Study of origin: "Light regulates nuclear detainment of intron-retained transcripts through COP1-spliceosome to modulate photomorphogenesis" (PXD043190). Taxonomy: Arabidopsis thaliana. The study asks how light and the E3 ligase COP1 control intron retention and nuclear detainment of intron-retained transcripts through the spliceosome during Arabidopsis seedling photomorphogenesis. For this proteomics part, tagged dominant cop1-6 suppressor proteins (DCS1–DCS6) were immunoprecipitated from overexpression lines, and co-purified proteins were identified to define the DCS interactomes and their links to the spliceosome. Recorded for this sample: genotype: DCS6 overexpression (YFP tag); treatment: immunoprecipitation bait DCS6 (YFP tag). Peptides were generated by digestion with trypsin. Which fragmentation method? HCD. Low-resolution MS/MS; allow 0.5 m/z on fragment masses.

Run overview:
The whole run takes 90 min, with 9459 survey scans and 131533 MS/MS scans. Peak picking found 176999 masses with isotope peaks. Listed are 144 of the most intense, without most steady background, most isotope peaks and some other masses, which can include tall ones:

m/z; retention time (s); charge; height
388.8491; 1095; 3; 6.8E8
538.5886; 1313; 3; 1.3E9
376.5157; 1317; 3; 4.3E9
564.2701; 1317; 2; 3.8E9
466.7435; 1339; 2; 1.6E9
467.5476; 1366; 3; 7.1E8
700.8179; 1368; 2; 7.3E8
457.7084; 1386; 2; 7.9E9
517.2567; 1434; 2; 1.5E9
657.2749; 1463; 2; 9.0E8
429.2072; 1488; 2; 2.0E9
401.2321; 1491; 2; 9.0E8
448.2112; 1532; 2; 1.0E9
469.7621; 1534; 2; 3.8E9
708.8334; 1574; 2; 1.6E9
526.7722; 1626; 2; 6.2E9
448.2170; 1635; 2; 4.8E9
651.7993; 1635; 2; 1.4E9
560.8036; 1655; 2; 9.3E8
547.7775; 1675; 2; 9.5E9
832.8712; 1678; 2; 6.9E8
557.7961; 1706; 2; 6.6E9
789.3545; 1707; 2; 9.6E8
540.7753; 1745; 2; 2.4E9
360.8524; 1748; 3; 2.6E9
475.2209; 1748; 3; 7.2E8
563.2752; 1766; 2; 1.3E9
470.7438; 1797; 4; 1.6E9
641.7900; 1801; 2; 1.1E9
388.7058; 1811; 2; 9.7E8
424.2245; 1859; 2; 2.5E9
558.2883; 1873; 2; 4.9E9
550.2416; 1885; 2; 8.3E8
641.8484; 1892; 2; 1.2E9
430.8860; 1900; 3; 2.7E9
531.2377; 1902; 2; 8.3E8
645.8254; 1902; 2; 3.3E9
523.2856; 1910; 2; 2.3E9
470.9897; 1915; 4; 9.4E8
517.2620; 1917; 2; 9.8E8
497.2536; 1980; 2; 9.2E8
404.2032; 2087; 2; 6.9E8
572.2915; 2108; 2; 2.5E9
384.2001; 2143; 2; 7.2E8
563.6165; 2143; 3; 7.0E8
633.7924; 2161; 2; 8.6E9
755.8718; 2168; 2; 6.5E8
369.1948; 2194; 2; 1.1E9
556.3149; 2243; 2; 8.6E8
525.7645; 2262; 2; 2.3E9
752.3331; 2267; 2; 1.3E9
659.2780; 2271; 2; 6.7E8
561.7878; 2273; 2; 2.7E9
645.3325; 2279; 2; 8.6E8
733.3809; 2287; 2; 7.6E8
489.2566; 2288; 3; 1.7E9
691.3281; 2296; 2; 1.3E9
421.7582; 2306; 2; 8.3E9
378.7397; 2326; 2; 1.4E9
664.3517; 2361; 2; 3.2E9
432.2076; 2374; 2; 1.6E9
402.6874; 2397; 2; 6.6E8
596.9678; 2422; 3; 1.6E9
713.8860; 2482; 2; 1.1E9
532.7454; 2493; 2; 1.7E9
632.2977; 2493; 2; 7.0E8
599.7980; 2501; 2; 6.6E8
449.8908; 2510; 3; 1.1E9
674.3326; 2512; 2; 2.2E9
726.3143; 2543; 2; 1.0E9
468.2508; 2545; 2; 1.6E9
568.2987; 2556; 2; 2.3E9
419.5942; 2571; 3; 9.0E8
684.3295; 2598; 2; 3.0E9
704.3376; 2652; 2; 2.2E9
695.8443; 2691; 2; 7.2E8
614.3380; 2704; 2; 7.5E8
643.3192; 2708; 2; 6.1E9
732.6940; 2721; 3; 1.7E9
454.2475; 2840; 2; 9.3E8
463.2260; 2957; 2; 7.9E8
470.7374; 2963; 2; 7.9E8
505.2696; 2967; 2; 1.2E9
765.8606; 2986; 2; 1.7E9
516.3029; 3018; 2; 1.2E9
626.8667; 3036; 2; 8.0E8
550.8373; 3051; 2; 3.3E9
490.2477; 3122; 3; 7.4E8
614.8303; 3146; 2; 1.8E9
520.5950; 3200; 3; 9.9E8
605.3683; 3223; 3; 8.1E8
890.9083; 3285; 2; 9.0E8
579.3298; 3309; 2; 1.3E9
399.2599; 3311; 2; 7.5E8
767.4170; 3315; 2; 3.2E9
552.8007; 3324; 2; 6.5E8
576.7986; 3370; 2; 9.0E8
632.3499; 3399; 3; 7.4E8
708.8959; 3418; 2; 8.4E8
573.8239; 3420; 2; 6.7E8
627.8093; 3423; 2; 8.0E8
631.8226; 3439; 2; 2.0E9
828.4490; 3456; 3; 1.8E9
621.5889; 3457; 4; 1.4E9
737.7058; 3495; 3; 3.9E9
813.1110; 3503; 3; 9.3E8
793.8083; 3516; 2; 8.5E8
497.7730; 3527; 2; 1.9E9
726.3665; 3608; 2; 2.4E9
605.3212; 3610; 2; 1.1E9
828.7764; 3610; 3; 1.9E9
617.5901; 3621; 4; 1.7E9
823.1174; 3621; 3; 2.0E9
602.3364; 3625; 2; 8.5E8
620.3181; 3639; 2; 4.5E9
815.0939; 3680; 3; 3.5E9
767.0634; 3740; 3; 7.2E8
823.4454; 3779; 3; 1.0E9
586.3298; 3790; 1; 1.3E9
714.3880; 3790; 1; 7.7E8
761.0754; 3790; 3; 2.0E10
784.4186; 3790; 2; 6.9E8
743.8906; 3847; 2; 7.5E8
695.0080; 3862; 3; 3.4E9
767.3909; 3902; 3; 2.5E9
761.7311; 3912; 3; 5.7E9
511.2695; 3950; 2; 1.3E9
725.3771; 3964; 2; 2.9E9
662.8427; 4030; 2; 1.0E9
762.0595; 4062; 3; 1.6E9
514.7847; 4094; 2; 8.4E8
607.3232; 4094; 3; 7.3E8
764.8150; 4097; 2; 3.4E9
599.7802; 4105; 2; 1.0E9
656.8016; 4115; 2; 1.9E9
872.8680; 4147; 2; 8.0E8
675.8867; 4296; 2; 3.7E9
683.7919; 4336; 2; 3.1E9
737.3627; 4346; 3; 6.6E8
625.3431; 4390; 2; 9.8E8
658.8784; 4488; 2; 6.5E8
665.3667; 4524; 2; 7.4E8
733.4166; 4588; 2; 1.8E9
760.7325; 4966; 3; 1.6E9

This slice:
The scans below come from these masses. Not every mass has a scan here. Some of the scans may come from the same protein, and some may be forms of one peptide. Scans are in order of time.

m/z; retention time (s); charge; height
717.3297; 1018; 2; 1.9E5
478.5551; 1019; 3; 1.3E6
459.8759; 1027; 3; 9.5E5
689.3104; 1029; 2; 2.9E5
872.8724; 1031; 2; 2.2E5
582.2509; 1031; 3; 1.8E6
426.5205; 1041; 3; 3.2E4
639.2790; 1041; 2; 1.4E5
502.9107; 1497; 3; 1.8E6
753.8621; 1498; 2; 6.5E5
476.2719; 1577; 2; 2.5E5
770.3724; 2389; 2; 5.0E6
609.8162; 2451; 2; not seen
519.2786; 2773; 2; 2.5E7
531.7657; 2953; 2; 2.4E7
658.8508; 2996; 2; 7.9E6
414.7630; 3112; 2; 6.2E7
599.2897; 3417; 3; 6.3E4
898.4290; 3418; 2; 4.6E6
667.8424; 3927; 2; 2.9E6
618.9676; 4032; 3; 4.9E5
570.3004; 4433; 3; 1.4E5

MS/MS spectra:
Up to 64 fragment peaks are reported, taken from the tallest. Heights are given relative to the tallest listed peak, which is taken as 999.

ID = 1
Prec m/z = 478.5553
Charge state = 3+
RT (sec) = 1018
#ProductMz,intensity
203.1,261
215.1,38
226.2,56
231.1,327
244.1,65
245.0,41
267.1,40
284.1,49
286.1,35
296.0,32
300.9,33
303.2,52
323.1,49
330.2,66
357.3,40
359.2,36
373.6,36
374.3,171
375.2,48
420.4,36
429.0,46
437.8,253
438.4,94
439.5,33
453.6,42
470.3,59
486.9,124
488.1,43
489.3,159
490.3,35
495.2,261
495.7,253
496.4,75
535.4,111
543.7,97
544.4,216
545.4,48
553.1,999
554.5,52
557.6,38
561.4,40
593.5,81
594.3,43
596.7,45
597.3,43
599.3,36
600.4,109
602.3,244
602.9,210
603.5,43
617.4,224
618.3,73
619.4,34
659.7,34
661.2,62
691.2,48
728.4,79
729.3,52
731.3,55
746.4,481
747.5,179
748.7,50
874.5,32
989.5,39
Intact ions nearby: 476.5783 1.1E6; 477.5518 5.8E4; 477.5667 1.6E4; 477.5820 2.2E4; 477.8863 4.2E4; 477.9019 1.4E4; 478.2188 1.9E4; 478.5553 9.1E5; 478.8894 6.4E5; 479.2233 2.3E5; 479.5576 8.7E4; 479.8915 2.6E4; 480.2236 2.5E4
Potential peptides:
#1 DDVDDKEQDAKR [almost certain, 99%]
From: TSA1-like protein (NAI2, Q9LSB4)
Fragment assignments: a2 at 203.1, b2 at 231.1, y2 at 303.2, b3 at 330.2, y3 at 374.3, y3 iso1 at 375.2, y7²⁺ at 437.8, y4 at 489.3, y4 iso1 at 490.3, y8²⁺ at 495.2, y9²⁺ at 553.1, y10-H2O²⁺ at 593.5, y5-NH3 at 600.4, y10²⁺ at 602.3, y5 at 617.4, y5 iso1 at 618.3, y6-H2O at 728.4, y6 at 746.4, y6 iso1 at 747.5, y7 at 874.5, y8 at 989.5

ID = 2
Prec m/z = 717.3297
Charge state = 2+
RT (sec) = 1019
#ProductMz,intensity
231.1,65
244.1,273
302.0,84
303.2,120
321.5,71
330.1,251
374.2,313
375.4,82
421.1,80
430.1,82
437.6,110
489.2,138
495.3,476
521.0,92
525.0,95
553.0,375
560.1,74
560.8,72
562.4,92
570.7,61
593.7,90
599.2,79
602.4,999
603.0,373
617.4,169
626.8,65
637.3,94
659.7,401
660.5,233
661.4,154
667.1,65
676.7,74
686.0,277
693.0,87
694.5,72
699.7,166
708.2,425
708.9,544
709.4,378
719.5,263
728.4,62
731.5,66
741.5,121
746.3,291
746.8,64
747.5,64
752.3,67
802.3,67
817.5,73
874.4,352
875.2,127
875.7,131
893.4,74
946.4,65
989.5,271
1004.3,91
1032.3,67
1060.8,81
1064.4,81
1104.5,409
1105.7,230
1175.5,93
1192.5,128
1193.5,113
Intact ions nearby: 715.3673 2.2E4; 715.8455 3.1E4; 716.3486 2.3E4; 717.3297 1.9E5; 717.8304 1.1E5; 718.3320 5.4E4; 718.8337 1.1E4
Same neutral mass as scan 1, at another charge and at about the same time. Recurring here: that scan's y4, y5, y6, y7, y8, y8²⁺, y9²⁺ and y10²⁺.
Potential peptides:
#1 DDVDDKEQDAKR [almost certain, 99%]
From: TSA1-like protein (NAI2, Q9LSB4)
Fragment assignments: b2 at 231.1, a3 at 302.0, y2 at 303.2, b3 at 330.1, y3 at 374.2, y4 at 489.2, y8²⁺ at 495.3, y9²⁺ at 553.0, b5 at 560.1, y5-H2O at 599.2, y10²⁺ at 602.4, y5 at 617.4, y11²⁺ at 659.7, parent-H2O²⁺ at 708.2, y6-H2O at 728.4, y6 at 746.3, b7 at 817.5, y7 at 874.4, y7 iso1 at 875.2, y8 at 989.5, a9 at 1032.3, y9 at 1104.5

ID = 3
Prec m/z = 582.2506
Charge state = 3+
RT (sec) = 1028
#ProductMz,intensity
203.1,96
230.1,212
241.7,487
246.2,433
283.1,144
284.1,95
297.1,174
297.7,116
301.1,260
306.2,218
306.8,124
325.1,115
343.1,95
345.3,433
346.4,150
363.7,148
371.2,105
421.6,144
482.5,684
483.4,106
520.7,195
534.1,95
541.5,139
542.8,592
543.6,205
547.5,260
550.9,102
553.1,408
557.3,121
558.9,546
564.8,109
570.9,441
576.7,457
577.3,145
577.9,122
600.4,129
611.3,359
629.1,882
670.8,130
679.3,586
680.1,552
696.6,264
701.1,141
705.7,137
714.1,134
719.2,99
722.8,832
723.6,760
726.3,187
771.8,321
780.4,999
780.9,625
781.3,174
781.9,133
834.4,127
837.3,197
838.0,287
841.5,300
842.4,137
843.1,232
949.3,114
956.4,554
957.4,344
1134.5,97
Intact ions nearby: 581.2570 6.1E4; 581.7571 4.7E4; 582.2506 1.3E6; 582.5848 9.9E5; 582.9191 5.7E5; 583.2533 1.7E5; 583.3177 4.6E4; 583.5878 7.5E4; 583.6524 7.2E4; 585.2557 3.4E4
Potential peptides:
#1 ANDSTGDKDDDEHVAR [almost certain, 99%]
From: TSA1-like protein (NAI2, Q9LSB4)
Fragment assignments: y4²⁺ at 241.7, y2 at 246.2, b3-H2O at 283.1, b3 at 301.1, y5²⁺ at 306.2, y3 at 345.3, y6²⁺ at 363.7, y13³⁺ or y4 at 482.5, y14³⁺ at 520.7, y9²⁺ at 542.8, y15³⁺ or b11-H2O²⁺ at 558.9, y10²⁺ at 600.4, y5 at 611.3, y11²⁺ at 629.1, y12²⁺ at 679.3, b13²⁺ at 701.1, y13²⁺ at 722.8, y6 at 726.3, y14²⁺ at 780.4, y15²⁺ at 837.3, y7 at 841.5, y7 iso1 at 842.4, y8 at 956.4, y8 iso1 at 957.4, b11 at 1134.5

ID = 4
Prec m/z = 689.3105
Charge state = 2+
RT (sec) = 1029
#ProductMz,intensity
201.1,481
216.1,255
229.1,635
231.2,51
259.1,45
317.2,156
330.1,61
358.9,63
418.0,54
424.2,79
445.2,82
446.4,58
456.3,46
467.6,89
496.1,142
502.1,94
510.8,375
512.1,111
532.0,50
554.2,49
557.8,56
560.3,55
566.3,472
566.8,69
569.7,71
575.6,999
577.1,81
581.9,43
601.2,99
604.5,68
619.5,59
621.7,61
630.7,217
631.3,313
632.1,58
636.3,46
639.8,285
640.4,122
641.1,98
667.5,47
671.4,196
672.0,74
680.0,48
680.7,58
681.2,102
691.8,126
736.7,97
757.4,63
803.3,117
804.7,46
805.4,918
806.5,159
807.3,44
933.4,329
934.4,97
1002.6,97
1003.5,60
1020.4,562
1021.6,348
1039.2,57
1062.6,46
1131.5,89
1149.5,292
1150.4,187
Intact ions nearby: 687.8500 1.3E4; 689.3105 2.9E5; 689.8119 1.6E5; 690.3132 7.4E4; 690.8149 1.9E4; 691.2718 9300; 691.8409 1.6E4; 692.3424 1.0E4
Potential peptides:
#1 VEESKDDEEAAR [almost certain, 99%]
From: TSA1-like protein (NAI2, Q9LSB4)
Fragment assignments: a2 at 201.1, b2 at 229.1, y3 at 317.2, a3 at 330.1, b4 at 445.2, y9²⁺ at 510.8, y10²⁺ at 575.6, y11²⁺ at 639.8, b7 at 803.3, y7 at 805.4, y7 iso1 at 806.5, y8 at 933.4, y8 iso1 at 934.4, y9 at 1020.4, y9 iso1 at 1021.6, y10-H2O at 1131.5, y10 at 1149.5, y10 iso1 at 1150.4

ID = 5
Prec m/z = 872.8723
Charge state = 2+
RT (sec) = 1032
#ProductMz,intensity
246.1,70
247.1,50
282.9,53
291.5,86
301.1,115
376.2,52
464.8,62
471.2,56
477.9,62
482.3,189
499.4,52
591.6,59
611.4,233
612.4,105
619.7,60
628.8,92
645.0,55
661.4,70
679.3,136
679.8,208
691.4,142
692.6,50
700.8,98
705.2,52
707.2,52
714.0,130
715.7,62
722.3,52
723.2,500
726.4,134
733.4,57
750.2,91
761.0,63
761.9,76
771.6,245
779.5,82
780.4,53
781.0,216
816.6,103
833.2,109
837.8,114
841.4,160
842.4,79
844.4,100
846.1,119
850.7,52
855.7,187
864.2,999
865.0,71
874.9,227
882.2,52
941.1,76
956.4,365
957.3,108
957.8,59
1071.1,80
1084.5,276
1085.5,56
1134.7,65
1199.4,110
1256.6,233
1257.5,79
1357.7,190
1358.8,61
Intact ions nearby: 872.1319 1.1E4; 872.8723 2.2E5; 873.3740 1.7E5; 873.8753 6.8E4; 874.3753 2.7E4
The same neutral mass as scan 3, in a different charge state and at about the same time. Recurring here: that scan's y2, y5, y6, y7, y8, y11²⁺, y12²⁺ and y13²⁺.
Potential peptides:
#1 ANDSTGDKDDDEHVAR [almost certain, 99%]
From: TSA1-like protein (NAI2, Q9LSB4)
Fragment assignments: y2 at 246.1, b3 at 301.1, b5-H2O at 471.2, y4 at 482.3, y5 at 611.4, y5 iso1 at 612.4, y11²⁺ at 628.8, b7 at 661.4, y12²⁺ at 679.3, b13²⁺ at 700.8, y13-H2O²⁺ at 714.0, y13²⁺ at 723.2, y6 at 726.4, y15²⁺ at 837.8, y7 at 841.4, y7 iso1 at 842.4, parent-H2O²⁺ at 864.2, y8 at 956.4, y8 iso1 at 957.3, y9 at 1084.5, y9 iso1 at 1085.5, y10 at 1199.4, y11 at 1256.6, y11 iso1 at 1257.5, y12 at 1357.7, y12 iso1 at 1358.8

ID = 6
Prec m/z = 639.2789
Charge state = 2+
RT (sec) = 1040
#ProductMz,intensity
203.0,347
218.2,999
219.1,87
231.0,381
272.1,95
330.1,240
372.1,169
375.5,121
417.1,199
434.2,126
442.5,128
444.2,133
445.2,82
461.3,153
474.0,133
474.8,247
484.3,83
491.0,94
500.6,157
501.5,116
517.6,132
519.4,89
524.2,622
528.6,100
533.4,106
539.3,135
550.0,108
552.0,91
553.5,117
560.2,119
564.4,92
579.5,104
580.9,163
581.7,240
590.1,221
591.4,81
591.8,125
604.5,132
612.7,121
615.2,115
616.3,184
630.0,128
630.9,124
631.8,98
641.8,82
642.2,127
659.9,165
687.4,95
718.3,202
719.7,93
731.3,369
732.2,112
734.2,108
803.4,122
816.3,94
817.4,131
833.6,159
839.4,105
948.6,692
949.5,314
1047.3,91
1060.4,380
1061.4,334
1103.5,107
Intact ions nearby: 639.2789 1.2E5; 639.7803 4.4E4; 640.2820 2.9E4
Against scan 1, this peptide measures about 156.10 Da lighter. Shared peaks include scan 1's b2 and b3. Shifted by that mass, divided by the ion's charge: that scan's y3 to 218.2 (y2 here), y5 to 461.3 (y4 here), y7 to 718.3 (y6 here), y8 to 833.6 (y7 here), y9²⁺ to 474.8 (y8²⁺ here).
Potential peptides:
#1 DDVDDKEQDAK [almost certain, 99%]
From: TSA1-like protein (NAI2, Q9LSB4)
Fragment assignments: a2 at 203.0, y2 at 218.2, b2 at 231.0, b3 at 330.1, b4 at 445.2, y4 at 461.3, y8²⁺ at 474.8, y9²⁺ at 524.2, b5 at 560.2, y6 at 718.3, b7 at 817.4, y7 at 833.6, y8 at 948.6, y8 iso1 at 949.5, b9 at 1060.4

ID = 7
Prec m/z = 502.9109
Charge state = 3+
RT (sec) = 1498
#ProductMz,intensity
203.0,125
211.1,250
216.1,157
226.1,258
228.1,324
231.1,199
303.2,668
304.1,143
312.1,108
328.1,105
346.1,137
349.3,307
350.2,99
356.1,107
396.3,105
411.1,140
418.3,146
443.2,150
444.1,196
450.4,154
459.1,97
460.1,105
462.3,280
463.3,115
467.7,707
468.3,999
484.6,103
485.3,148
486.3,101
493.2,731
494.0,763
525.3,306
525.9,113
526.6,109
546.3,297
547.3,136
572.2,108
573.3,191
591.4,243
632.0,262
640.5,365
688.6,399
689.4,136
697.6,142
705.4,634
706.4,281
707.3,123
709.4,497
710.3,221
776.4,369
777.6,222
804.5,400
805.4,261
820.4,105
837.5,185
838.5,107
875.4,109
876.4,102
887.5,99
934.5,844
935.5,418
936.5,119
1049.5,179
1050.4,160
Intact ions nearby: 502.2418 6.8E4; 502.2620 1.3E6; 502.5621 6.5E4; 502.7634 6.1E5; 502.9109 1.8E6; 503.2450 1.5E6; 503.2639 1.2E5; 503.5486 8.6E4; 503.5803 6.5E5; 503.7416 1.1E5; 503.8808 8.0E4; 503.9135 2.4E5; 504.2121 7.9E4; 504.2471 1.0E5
Potential peptides:
#1 LNTEDPQYQDKR [almost certain, 99%]
From: COP9 signalosome complex subunit 3 (AT9943_LOCUS19111, A0A7G2FEI6)
Fragment assignments: b2-NH3 at 211.1, b2 at 228.1, y2 at 303.2, y3 at 418.3, y7²⁺ at 467.7, y8²⁺ at 525.3, y4 at 546.3, y4 iso1 at 547.3, b5 at 573.3, y10²⁺ at 640.5, y11²⁺ at 697.6, y5 at 709.4, y5 iso1 at 710.3, y6-NH3 at 820.4, y6 at 837.5, y6 iso1 at 838.5, y7 at 934.5, y7 iso1 at 935.5, y8 at 1049.5

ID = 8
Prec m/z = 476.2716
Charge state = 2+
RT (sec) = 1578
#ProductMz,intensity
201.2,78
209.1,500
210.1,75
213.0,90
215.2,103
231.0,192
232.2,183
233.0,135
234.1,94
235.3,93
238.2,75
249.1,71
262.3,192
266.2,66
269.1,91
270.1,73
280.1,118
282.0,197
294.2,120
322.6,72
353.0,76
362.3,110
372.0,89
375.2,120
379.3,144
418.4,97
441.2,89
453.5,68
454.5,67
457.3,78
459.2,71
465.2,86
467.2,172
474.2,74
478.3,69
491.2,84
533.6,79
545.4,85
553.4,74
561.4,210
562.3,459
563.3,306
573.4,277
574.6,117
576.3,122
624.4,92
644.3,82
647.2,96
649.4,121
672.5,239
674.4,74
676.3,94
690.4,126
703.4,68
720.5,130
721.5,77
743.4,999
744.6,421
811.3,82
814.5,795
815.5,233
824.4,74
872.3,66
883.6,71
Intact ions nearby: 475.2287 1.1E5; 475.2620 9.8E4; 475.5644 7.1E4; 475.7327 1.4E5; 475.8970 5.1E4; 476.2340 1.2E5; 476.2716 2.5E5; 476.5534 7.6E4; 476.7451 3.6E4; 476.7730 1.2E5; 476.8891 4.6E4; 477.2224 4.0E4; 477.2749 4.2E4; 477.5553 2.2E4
Potential peptides:
#1 HAAVVLEGR [almost certain, 99%]
From: General transcription and DNA repair factor IIH subunit TFB1-1 (TFB1-1, Q3ECP0) (or a close relative)
Fragment assignments: b2 at 209.1, y2-NH3 at 215.2, y2 at 232.2, b3-H2O at 262.3, b3 at 280.1, b4 at 379.3, y4-NH3 at 457.3, parent-H2O²⁺ at 467.2, y4 at 474.2, b5 at 478.3, y5 at 573.4, y6 at 672.5, b7-NH3 at 703.4, b7 at 720.5, b7 iso1 at 721.5, y7 at 743.4, y8 at 814.5, y8 iso1 at 815.5

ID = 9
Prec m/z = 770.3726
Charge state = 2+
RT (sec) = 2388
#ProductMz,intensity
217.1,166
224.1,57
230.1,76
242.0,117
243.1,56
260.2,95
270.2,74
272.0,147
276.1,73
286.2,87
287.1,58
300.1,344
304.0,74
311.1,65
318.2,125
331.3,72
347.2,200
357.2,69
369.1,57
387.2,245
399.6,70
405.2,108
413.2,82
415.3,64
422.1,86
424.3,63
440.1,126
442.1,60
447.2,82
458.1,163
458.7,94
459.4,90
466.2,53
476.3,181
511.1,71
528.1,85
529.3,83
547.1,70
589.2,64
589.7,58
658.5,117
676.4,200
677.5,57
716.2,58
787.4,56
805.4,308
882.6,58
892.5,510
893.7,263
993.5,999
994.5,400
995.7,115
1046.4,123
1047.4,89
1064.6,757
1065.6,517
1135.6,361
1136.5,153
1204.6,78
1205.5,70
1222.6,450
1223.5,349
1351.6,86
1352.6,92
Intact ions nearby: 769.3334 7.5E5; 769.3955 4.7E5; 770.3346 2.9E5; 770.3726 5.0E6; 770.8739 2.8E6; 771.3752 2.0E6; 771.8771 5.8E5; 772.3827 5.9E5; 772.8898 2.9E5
Potential peptides:
#1 TSESAATSESIESLK [almost certain, 99%]
From: TSA1-like protein (NAI2, Q9LSB4)
Fragment assignments: y2 at 260.2, b3-H2O at 300.1, b3 at 318.2, y3 at 347.2, b4-H2O at 387.2, b4 at 405.2, b5-H2O at 458.1, y4 or b5 at 476.3, y6 at 676.4, y6 iso1 at 677.5, y7-H2O at 787.4, y7 at 805.4, y8 at 892.5, y9 at 993.5, y9 iso1 at 994.5, y10 at 1064.6, y10 iso1 at 1065.6, y11 at 1135.6, y11 iso1 at 1136.5, y12-H2O at 1204.6, y12-H2O iso1 at 1205.5, y12 at 1222.6, y12 iso1 at 1223.5, y13 at 1351.6

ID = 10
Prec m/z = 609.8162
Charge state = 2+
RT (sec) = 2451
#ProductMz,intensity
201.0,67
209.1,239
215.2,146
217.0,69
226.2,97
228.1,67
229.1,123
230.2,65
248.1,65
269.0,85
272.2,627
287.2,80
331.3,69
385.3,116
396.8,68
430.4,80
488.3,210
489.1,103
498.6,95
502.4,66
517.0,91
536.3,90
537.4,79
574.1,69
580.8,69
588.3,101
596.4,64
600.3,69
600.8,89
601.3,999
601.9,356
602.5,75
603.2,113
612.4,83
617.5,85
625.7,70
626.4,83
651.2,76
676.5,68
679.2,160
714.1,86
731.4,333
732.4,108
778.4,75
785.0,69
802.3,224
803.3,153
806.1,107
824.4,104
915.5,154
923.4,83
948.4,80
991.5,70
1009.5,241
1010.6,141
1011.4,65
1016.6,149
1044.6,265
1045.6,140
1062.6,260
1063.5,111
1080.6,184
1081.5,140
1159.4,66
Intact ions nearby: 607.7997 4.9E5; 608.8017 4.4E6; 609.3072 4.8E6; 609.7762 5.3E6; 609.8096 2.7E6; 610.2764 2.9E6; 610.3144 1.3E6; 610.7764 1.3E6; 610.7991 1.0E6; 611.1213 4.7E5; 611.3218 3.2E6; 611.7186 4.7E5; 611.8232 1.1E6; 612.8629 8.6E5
Potential peptides:
#1 RNSMLEAIER [almost certain, 99%]
From: TSA1-like protein (NAI2, Q9LSB4)
Fragment assignments: y2-NH3 at 287.2, y4 at 488.3, y5-NH3 at 600.3, parent-H2O²⁺ at 600.8, b6 at 731.4, b6 iso1 at 732.4, b7 at 802.3, b8 at 915.5, y8 at 948.4, a9 at 1016.6, b9 at 1044.6, y9 at 1062.6, y9 iso1 at 1063.5

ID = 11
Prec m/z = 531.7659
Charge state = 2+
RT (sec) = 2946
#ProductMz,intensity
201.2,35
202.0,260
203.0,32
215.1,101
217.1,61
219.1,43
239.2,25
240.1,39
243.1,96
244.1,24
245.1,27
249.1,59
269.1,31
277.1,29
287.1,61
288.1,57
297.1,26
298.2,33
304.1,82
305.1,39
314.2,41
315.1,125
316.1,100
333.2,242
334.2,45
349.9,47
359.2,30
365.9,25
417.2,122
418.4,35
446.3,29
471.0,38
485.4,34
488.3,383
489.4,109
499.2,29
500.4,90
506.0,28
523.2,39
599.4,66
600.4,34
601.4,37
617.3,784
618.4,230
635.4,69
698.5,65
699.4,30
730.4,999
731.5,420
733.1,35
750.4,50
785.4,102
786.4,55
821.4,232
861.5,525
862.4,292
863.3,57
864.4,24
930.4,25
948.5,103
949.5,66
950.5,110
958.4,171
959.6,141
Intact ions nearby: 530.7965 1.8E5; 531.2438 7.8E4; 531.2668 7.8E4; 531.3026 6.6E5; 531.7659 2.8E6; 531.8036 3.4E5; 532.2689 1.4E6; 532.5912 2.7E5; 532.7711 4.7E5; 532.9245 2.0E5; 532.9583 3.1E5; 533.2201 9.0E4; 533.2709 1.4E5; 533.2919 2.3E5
Potential peptides:
#1 NSMLEAIER [almost certain, 99%]
From: TSA1-like protein (NAI2, Q9LSB4)
Fragment assignments: b2 at 202.0, y2-NH3 at 287.1, y2 at 304.1, b3-H2O at 315.1, b3 at 333.2, y3 at 417.2, y3 iso1 at 418.4, b4 at 446.3, y4 at 488.3, y4 iso1 at 489.4, y5 at 617.3, y5 iso1 at 618.4, y6 at 730.4, y6 iso1 at 731.5, y7 at 861.5, y7 iso1 at 862.4, y8-H2O at 930.4, y8 at 948.5, y8 iso1 at 949.5

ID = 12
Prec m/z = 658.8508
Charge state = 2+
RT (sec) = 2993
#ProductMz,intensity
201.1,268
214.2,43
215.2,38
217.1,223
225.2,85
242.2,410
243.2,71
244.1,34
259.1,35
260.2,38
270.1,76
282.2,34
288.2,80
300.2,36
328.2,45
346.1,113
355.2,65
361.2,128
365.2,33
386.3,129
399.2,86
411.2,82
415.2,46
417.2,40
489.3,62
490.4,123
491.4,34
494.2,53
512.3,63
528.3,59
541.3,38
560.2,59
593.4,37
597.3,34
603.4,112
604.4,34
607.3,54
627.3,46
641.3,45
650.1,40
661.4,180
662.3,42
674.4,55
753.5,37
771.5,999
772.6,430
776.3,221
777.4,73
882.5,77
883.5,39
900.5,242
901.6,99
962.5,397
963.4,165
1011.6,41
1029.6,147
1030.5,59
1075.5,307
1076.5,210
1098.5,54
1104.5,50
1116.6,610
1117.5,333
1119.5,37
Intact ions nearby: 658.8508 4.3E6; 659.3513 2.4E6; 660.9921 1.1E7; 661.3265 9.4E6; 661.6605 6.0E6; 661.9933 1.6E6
Potential peptides:
#1 SLSEEPALETLK [almost certain, 99%]
From: TSA1-like protein (NAI2, Q9LSB4)
Fragment assignments: b2 at 201.1, y2-H2O at 242.2, b3-H2O at 270.1, b3 at 288.2, y3 at 361.2, y7²⁺ at 386.3, b4-H2O at 399.2, b4 at 417.2, y4 at 490.4, y4 iso1 at 491.4, b5-H2O at 528.3, y5 at 603.4, y5 iso1 at 604.4, y6 at 674.4, y7-H2O at 753.5, y7 at 771.5, y7 iso1 at 772.6, y8-H2O at 882.5, y8 at 900.5, y8 iso1 at 901.6, y9-H2O at 1011.6, y9 at 1029.6, y9 iso1 at 1030.5, y10-H2O at 1098.5, y10 at 1116.6, y10 iso1 at 1117.5

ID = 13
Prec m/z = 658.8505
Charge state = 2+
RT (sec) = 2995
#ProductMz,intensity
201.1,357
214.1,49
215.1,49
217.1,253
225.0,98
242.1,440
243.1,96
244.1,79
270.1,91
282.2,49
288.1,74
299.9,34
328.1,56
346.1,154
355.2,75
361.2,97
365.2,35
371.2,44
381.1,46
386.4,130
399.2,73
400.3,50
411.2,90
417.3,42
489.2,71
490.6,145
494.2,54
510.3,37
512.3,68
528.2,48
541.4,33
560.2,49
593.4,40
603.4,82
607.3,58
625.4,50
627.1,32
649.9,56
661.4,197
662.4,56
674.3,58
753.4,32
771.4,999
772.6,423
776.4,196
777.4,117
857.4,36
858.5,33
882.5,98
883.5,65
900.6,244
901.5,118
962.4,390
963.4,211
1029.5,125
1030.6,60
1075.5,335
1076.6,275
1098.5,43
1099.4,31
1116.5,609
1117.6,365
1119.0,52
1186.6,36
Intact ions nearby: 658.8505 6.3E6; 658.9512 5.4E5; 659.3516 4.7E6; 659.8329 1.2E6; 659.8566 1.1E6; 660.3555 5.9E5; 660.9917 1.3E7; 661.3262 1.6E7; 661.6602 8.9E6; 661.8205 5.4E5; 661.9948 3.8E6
The same precursor as scan 12 and at about the same time. The peaks in common include scan 12's y3, y5, y6, y7, y7²⁺, y8, y9 and y10.
Potential peptides:
#1 SLSEEPALETLK [almost certain, 99%]
From: TSA1-like protein (NAI2, Q9LSB4)
Fragment assignments: b2 at 201.1, y2-H2O at 242.1, b3-H2O at 270.1, b3 at 288.1, y3 at 361.2, y7²⁺ at 386.4, b4-H2O at 399.2, b4 at 417.3, b5-H2O at 528.2, y5 at 603.4, b6-H2O at 625.4, parent-H2O²⁺ at 649.9, y6 at 674.3, y7-H2O at 753.4, y7 at 771.4, y7 iso1 at 772.6, y8-H2O at 882.5, y8 at 900.6, y8 iso1 at 901.5, y9 at 1029.5, y9 iso1 at 1030.6, y10-H2O at 1098.5, y10 at 1116.5, y10 iso1 at 1117.6

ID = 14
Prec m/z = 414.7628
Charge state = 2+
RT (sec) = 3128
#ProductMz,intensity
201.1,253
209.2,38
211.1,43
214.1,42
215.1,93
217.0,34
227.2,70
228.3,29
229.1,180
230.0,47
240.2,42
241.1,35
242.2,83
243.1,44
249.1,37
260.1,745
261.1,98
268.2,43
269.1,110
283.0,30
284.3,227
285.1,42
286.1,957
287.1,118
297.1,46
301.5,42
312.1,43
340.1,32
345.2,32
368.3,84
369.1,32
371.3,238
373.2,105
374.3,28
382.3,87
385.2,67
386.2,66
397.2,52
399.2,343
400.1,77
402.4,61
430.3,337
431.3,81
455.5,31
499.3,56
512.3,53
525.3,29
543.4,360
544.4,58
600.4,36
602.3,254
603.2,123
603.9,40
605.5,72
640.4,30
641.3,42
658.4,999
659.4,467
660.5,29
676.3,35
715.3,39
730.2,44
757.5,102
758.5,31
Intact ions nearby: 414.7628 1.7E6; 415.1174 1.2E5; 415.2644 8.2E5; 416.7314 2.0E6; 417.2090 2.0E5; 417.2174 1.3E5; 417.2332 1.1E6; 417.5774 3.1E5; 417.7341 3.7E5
Potential peptides:
#1 IDGIGLIK [more likely than not, 80%]
#2 LGDLVLAK [less likely, 15%]
More than one peptide fits the precursor and some of the fragments.
From: FRIGIDA-like protein 1 (FRL1, Q9FFF1), if the peptide is right
Fragment assignments (top candidate): a2 at 201.1, b2-H2O at 211.1, b2 at 229.1, y2-H2O at 242.2, y2 at 260.1, b3-H2O at 268.2, b3-NH3 at 269.1, b3 at 286.1, a4 at 371.3, y3 at 373.2, y3 iso1 at 374.3, b4 at 399.2, b4 iso1 at 400.1, y4 at 430.3, y4 iso1 at 431.3, y5 at 543.4, y5 iso1 at 544.4, y6 at 600.4

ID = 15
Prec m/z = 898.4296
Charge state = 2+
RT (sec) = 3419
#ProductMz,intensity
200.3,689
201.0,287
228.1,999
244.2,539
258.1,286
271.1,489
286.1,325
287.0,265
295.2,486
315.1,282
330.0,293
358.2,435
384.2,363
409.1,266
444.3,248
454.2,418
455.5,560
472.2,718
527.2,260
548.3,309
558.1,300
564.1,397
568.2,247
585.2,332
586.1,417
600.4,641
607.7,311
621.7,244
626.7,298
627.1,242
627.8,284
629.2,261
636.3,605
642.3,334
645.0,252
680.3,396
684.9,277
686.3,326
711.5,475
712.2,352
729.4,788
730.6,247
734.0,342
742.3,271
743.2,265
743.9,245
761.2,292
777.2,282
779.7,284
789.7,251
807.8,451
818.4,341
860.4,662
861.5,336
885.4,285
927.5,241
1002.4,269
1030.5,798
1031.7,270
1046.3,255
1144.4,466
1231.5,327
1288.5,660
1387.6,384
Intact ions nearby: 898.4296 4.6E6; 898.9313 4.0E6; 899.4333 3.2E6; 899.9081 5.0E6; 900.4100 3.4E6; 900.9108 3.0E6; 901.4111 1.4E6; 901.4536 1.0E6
Potential peptides:
#1 VGEADKEMGLNSGVNLY [almost certain, 99%]
From: Importin subunit alpha-4 (IMPA4, O80480)
Fragment assignments: a3 at 258.1, b3 at 286.1, y2 at 295.2, y3 at 409.1, a5 at 444.3, b5-H2O at 454.2, b5 at 472.2, b6 at 600.4, b13²⁺ at 645.0, b7 at 729.4, b7 iso1 at 730.6, b8 at 860.4, b8 iso1 at 861.5, a10 at 1002.4, b10 at 1030.5, b10 iso1 at 1031.7, b11 at 1144.4, b12 at 1231.5, b13 at 1288.5, b14 at 1387.6

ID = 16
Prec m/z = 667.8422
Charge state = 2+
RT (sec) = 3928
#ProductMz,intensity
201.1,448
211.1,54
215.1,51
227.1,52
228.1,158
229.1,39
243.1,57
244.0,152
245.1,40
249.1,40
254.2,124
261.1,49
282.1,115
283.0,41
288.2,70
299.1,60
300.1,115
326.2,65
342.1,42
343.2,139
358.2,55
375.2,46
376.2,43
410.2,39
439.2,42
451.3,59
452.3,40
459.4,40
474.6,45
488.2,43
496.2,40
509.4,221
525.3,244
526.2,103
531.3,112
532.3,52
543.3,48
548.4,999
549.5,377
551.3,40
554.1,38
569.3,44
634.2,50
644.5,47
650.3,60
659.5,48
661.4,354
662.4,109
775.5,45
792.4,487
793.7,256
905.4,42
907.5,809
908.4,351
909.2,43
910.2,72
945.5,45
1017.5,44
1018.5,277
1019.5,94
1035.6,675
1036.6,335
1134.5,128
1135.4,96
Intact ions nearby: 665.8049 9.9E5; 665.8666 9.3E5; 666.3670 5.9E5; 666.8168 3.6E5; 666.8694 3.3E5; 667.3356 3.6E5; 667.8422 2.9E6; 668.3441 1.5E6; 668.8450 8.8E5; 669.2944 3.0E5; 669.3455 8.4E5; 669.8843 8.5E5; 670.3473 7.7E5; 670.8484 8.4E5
Potential peptides:
#1 EAVQDMLPYLR [almost certain, 99%]
From: COP9 signalosome complex subunit 3 (AT9943_LOCUS19111, A0A7G2FEI6)
Fragment assignments: b2 at 201.1, b3-H2O at 282.1, y2 at 288.2, b3 at 300.1, b4-H2O at 410.2, y3 at 451.3, y8-H2O²⁺ at 509.4, b5-H2O at 525.3, y4-NH3 at 531.3, y4-NH3 iso1 at 532.3, b5 at 543.3, y4 at 548.4, y4 iso1 at 549.5, y5 at 661.4, y5 iso1 at 662.4, y6-NH3 at 775.5, y6 at 792.4, y7 at 907.5, y7 iso1 at 908.4, y8-H2O at 1017.5, y8-NH3 at 1018.5, y8-NH3 iso1 at 1019.5, y8 at 1035.6, y8 iso1 at 1036.6, y9 at 1134.5, y9 iso1 at 1135.4

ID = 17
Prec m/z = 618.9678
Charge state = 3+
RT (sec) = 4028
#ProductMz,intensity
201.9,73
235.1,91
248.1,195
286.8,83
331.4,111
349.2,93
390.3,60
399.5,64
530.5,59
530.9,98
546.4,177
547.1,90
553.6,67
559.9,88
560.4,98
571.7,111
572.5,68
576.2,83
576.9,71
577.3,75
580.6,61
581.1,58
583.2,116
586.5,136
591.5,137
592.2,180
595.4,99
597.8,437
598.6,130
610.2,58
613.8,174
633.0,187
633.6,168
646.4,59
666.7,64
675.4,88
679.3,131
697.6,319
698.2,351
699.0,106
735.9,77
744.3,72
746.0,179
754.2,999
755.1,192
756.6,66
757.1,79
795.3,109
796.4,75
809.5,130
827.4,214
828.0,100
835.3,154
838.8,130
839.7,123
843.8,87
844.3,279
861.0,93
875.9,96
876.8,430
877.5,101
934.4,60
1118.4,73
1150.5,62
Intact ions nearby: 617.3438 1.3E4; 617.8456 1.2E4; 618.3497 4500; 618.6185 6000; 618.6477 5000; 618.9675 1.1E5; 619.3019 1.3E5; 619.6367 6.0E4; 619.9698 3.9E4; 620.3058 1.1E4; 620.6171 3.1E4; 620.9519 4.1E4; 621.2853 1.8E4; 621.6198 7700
Potential peptides:
#1 NSM[Oxidation]LEAIEREFEAATK [almost certain, 99%]
From: TSA1-like protein (NAI2, Q9LSB4)
Fragment assignments: y2 at 248.1, b3 at 349.2, y4 at 390.3, b9²⁺ at 530.9, y15³⁺ at 581.1, b10-H2O²⁺ at 586.5, b10²⁺ at 595.4, y10²⁺ at 597.8, y11²⁺ at 633.0, y12²⁺ at 697.6, y13²⁺ at 754.2, y7 at 795.3, y14²⁺ at 827.4

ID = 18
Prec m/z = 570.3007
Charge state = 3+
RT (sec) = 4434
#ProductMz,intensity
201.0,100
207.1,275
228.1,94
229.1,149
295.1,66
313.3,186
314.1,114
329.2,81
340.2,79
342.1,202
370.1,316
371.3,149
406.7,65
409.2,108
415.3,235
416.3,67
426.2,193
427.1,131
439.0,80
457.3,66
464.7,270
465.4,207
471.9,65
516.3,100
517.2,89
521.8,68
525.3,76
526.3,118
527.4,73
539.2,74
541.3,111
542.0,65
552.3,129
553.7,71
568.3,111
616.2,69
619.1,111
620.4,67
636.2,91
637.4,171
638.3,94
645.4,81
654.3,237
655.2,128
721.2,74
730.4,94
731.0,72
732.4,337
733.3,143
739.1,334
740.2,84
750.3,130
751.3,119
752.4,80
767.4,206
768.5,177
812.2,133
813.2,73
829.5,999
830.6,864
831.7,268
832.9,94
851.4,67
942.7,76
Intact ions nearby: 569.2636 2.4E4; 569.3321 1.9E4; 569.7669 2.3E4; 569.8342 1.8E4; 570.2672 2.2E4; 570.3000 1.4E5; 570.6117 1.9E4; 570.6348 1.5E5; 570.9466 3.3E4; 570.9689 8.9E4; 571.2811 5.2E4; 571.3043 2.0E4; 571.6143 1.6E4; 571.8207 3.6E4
Potential peptides:
#1 [Acetyl]-ANNPSQLLPSELIDR [almost certain, 99%]
From: Sm-like protein LSM5 (LSM5, Q9FKB0)
Fragment assignments: b2 at 228.1, b3 at 342.1, y7²⁺ at 415.3, y8²⁺ at 471.9, y4 at 516.3, b5 at 526.3, y5 at 645.4, b6 at 654.3, b6 iso1 at 655.2, y6 at 732.4, y6 iso1 at 733.3, b7 at 767.4, y7 at 829.5

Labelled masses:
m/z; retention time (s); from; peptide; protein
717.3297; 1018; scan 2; DDVDDKEQDAKR; NAI2
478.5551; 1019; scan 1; DDVDDKEQDAKR; NAI2
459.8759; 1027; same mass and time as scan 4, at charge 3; VEESKDDEEAAR; NAI2
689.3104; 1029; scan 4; VEESKDDEEAAR; NAI2
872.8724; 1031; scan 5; ANDSTGDKDDDEHVAR; NAI2
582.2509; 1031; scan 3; ANDSTGDKDDDEHVAR; NAI2
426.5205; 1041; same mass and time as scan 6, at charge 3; DDVDDKEQDAK; NAI2
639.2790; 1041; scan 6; DDVDDKEQDAK; NAI2
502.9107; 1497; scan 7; LNTEDPQYQDKR; COP9 signalosome complex subunit 3 (A0A7G2FEI6)
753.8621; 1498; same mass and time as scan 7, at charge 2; LNTEDPQYQDKR; COP9 signalosome complex subunit 3 (A0A7G2FEI6)
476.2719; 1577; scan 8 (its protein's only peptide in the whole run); HAAVVLEGR; TFB1-1 (or a close relative) (rests on one peptide)
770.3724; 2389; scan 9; TSESAATSESIESLK; NAI2
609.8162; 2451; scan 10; RNSMLEAIER; NAI2
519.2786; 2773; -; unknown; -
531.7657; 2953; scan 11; NSMLEAIER; NAI2
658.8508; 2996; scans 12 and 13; SLSEEPALETLK; NAI2
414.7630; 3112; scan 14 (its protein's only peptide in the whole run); IDGIGLIK (uncertain); FRL1, if the peptide is right (rests on one peptide)
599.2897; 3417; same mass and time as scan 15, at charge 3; VGEADKEMGLNSGVNLY; IMPA4
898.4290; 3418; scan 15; VGEADKEMGLNSGVNLY; IMPA4
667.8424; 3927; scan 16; EAVQDMLPYLR; COP9 signalosome complex subunit 3 (A0A7G2FEI6)
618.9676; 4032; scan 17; NSM[Oxidation]LEAIEREFEAATK; NAI2
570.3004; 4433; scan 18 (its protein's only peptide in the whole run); [Acetyl]-ANNPSQLLPSELIDR; LSM5 (rests on one peptide)

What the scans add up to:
- Scans 1, 2, 3, 4, 5, 6, 9, 10, 11, 12, 13 and 17: 9 peptides of TSA1-like protein (NAI2, Q9LSB4). These scans cover residues 77-88, 136-147, 291-302, 378-394, 401-416 and 577-591 of its 772 residues.
- Scans 7 and 16: 2 peptides of COP9 signalosome complex subunit 3 (AT9943_LOCUS19111, A0A7G2FEI6). These scans cover residues 766-777 and 800-810 of its 921 residues.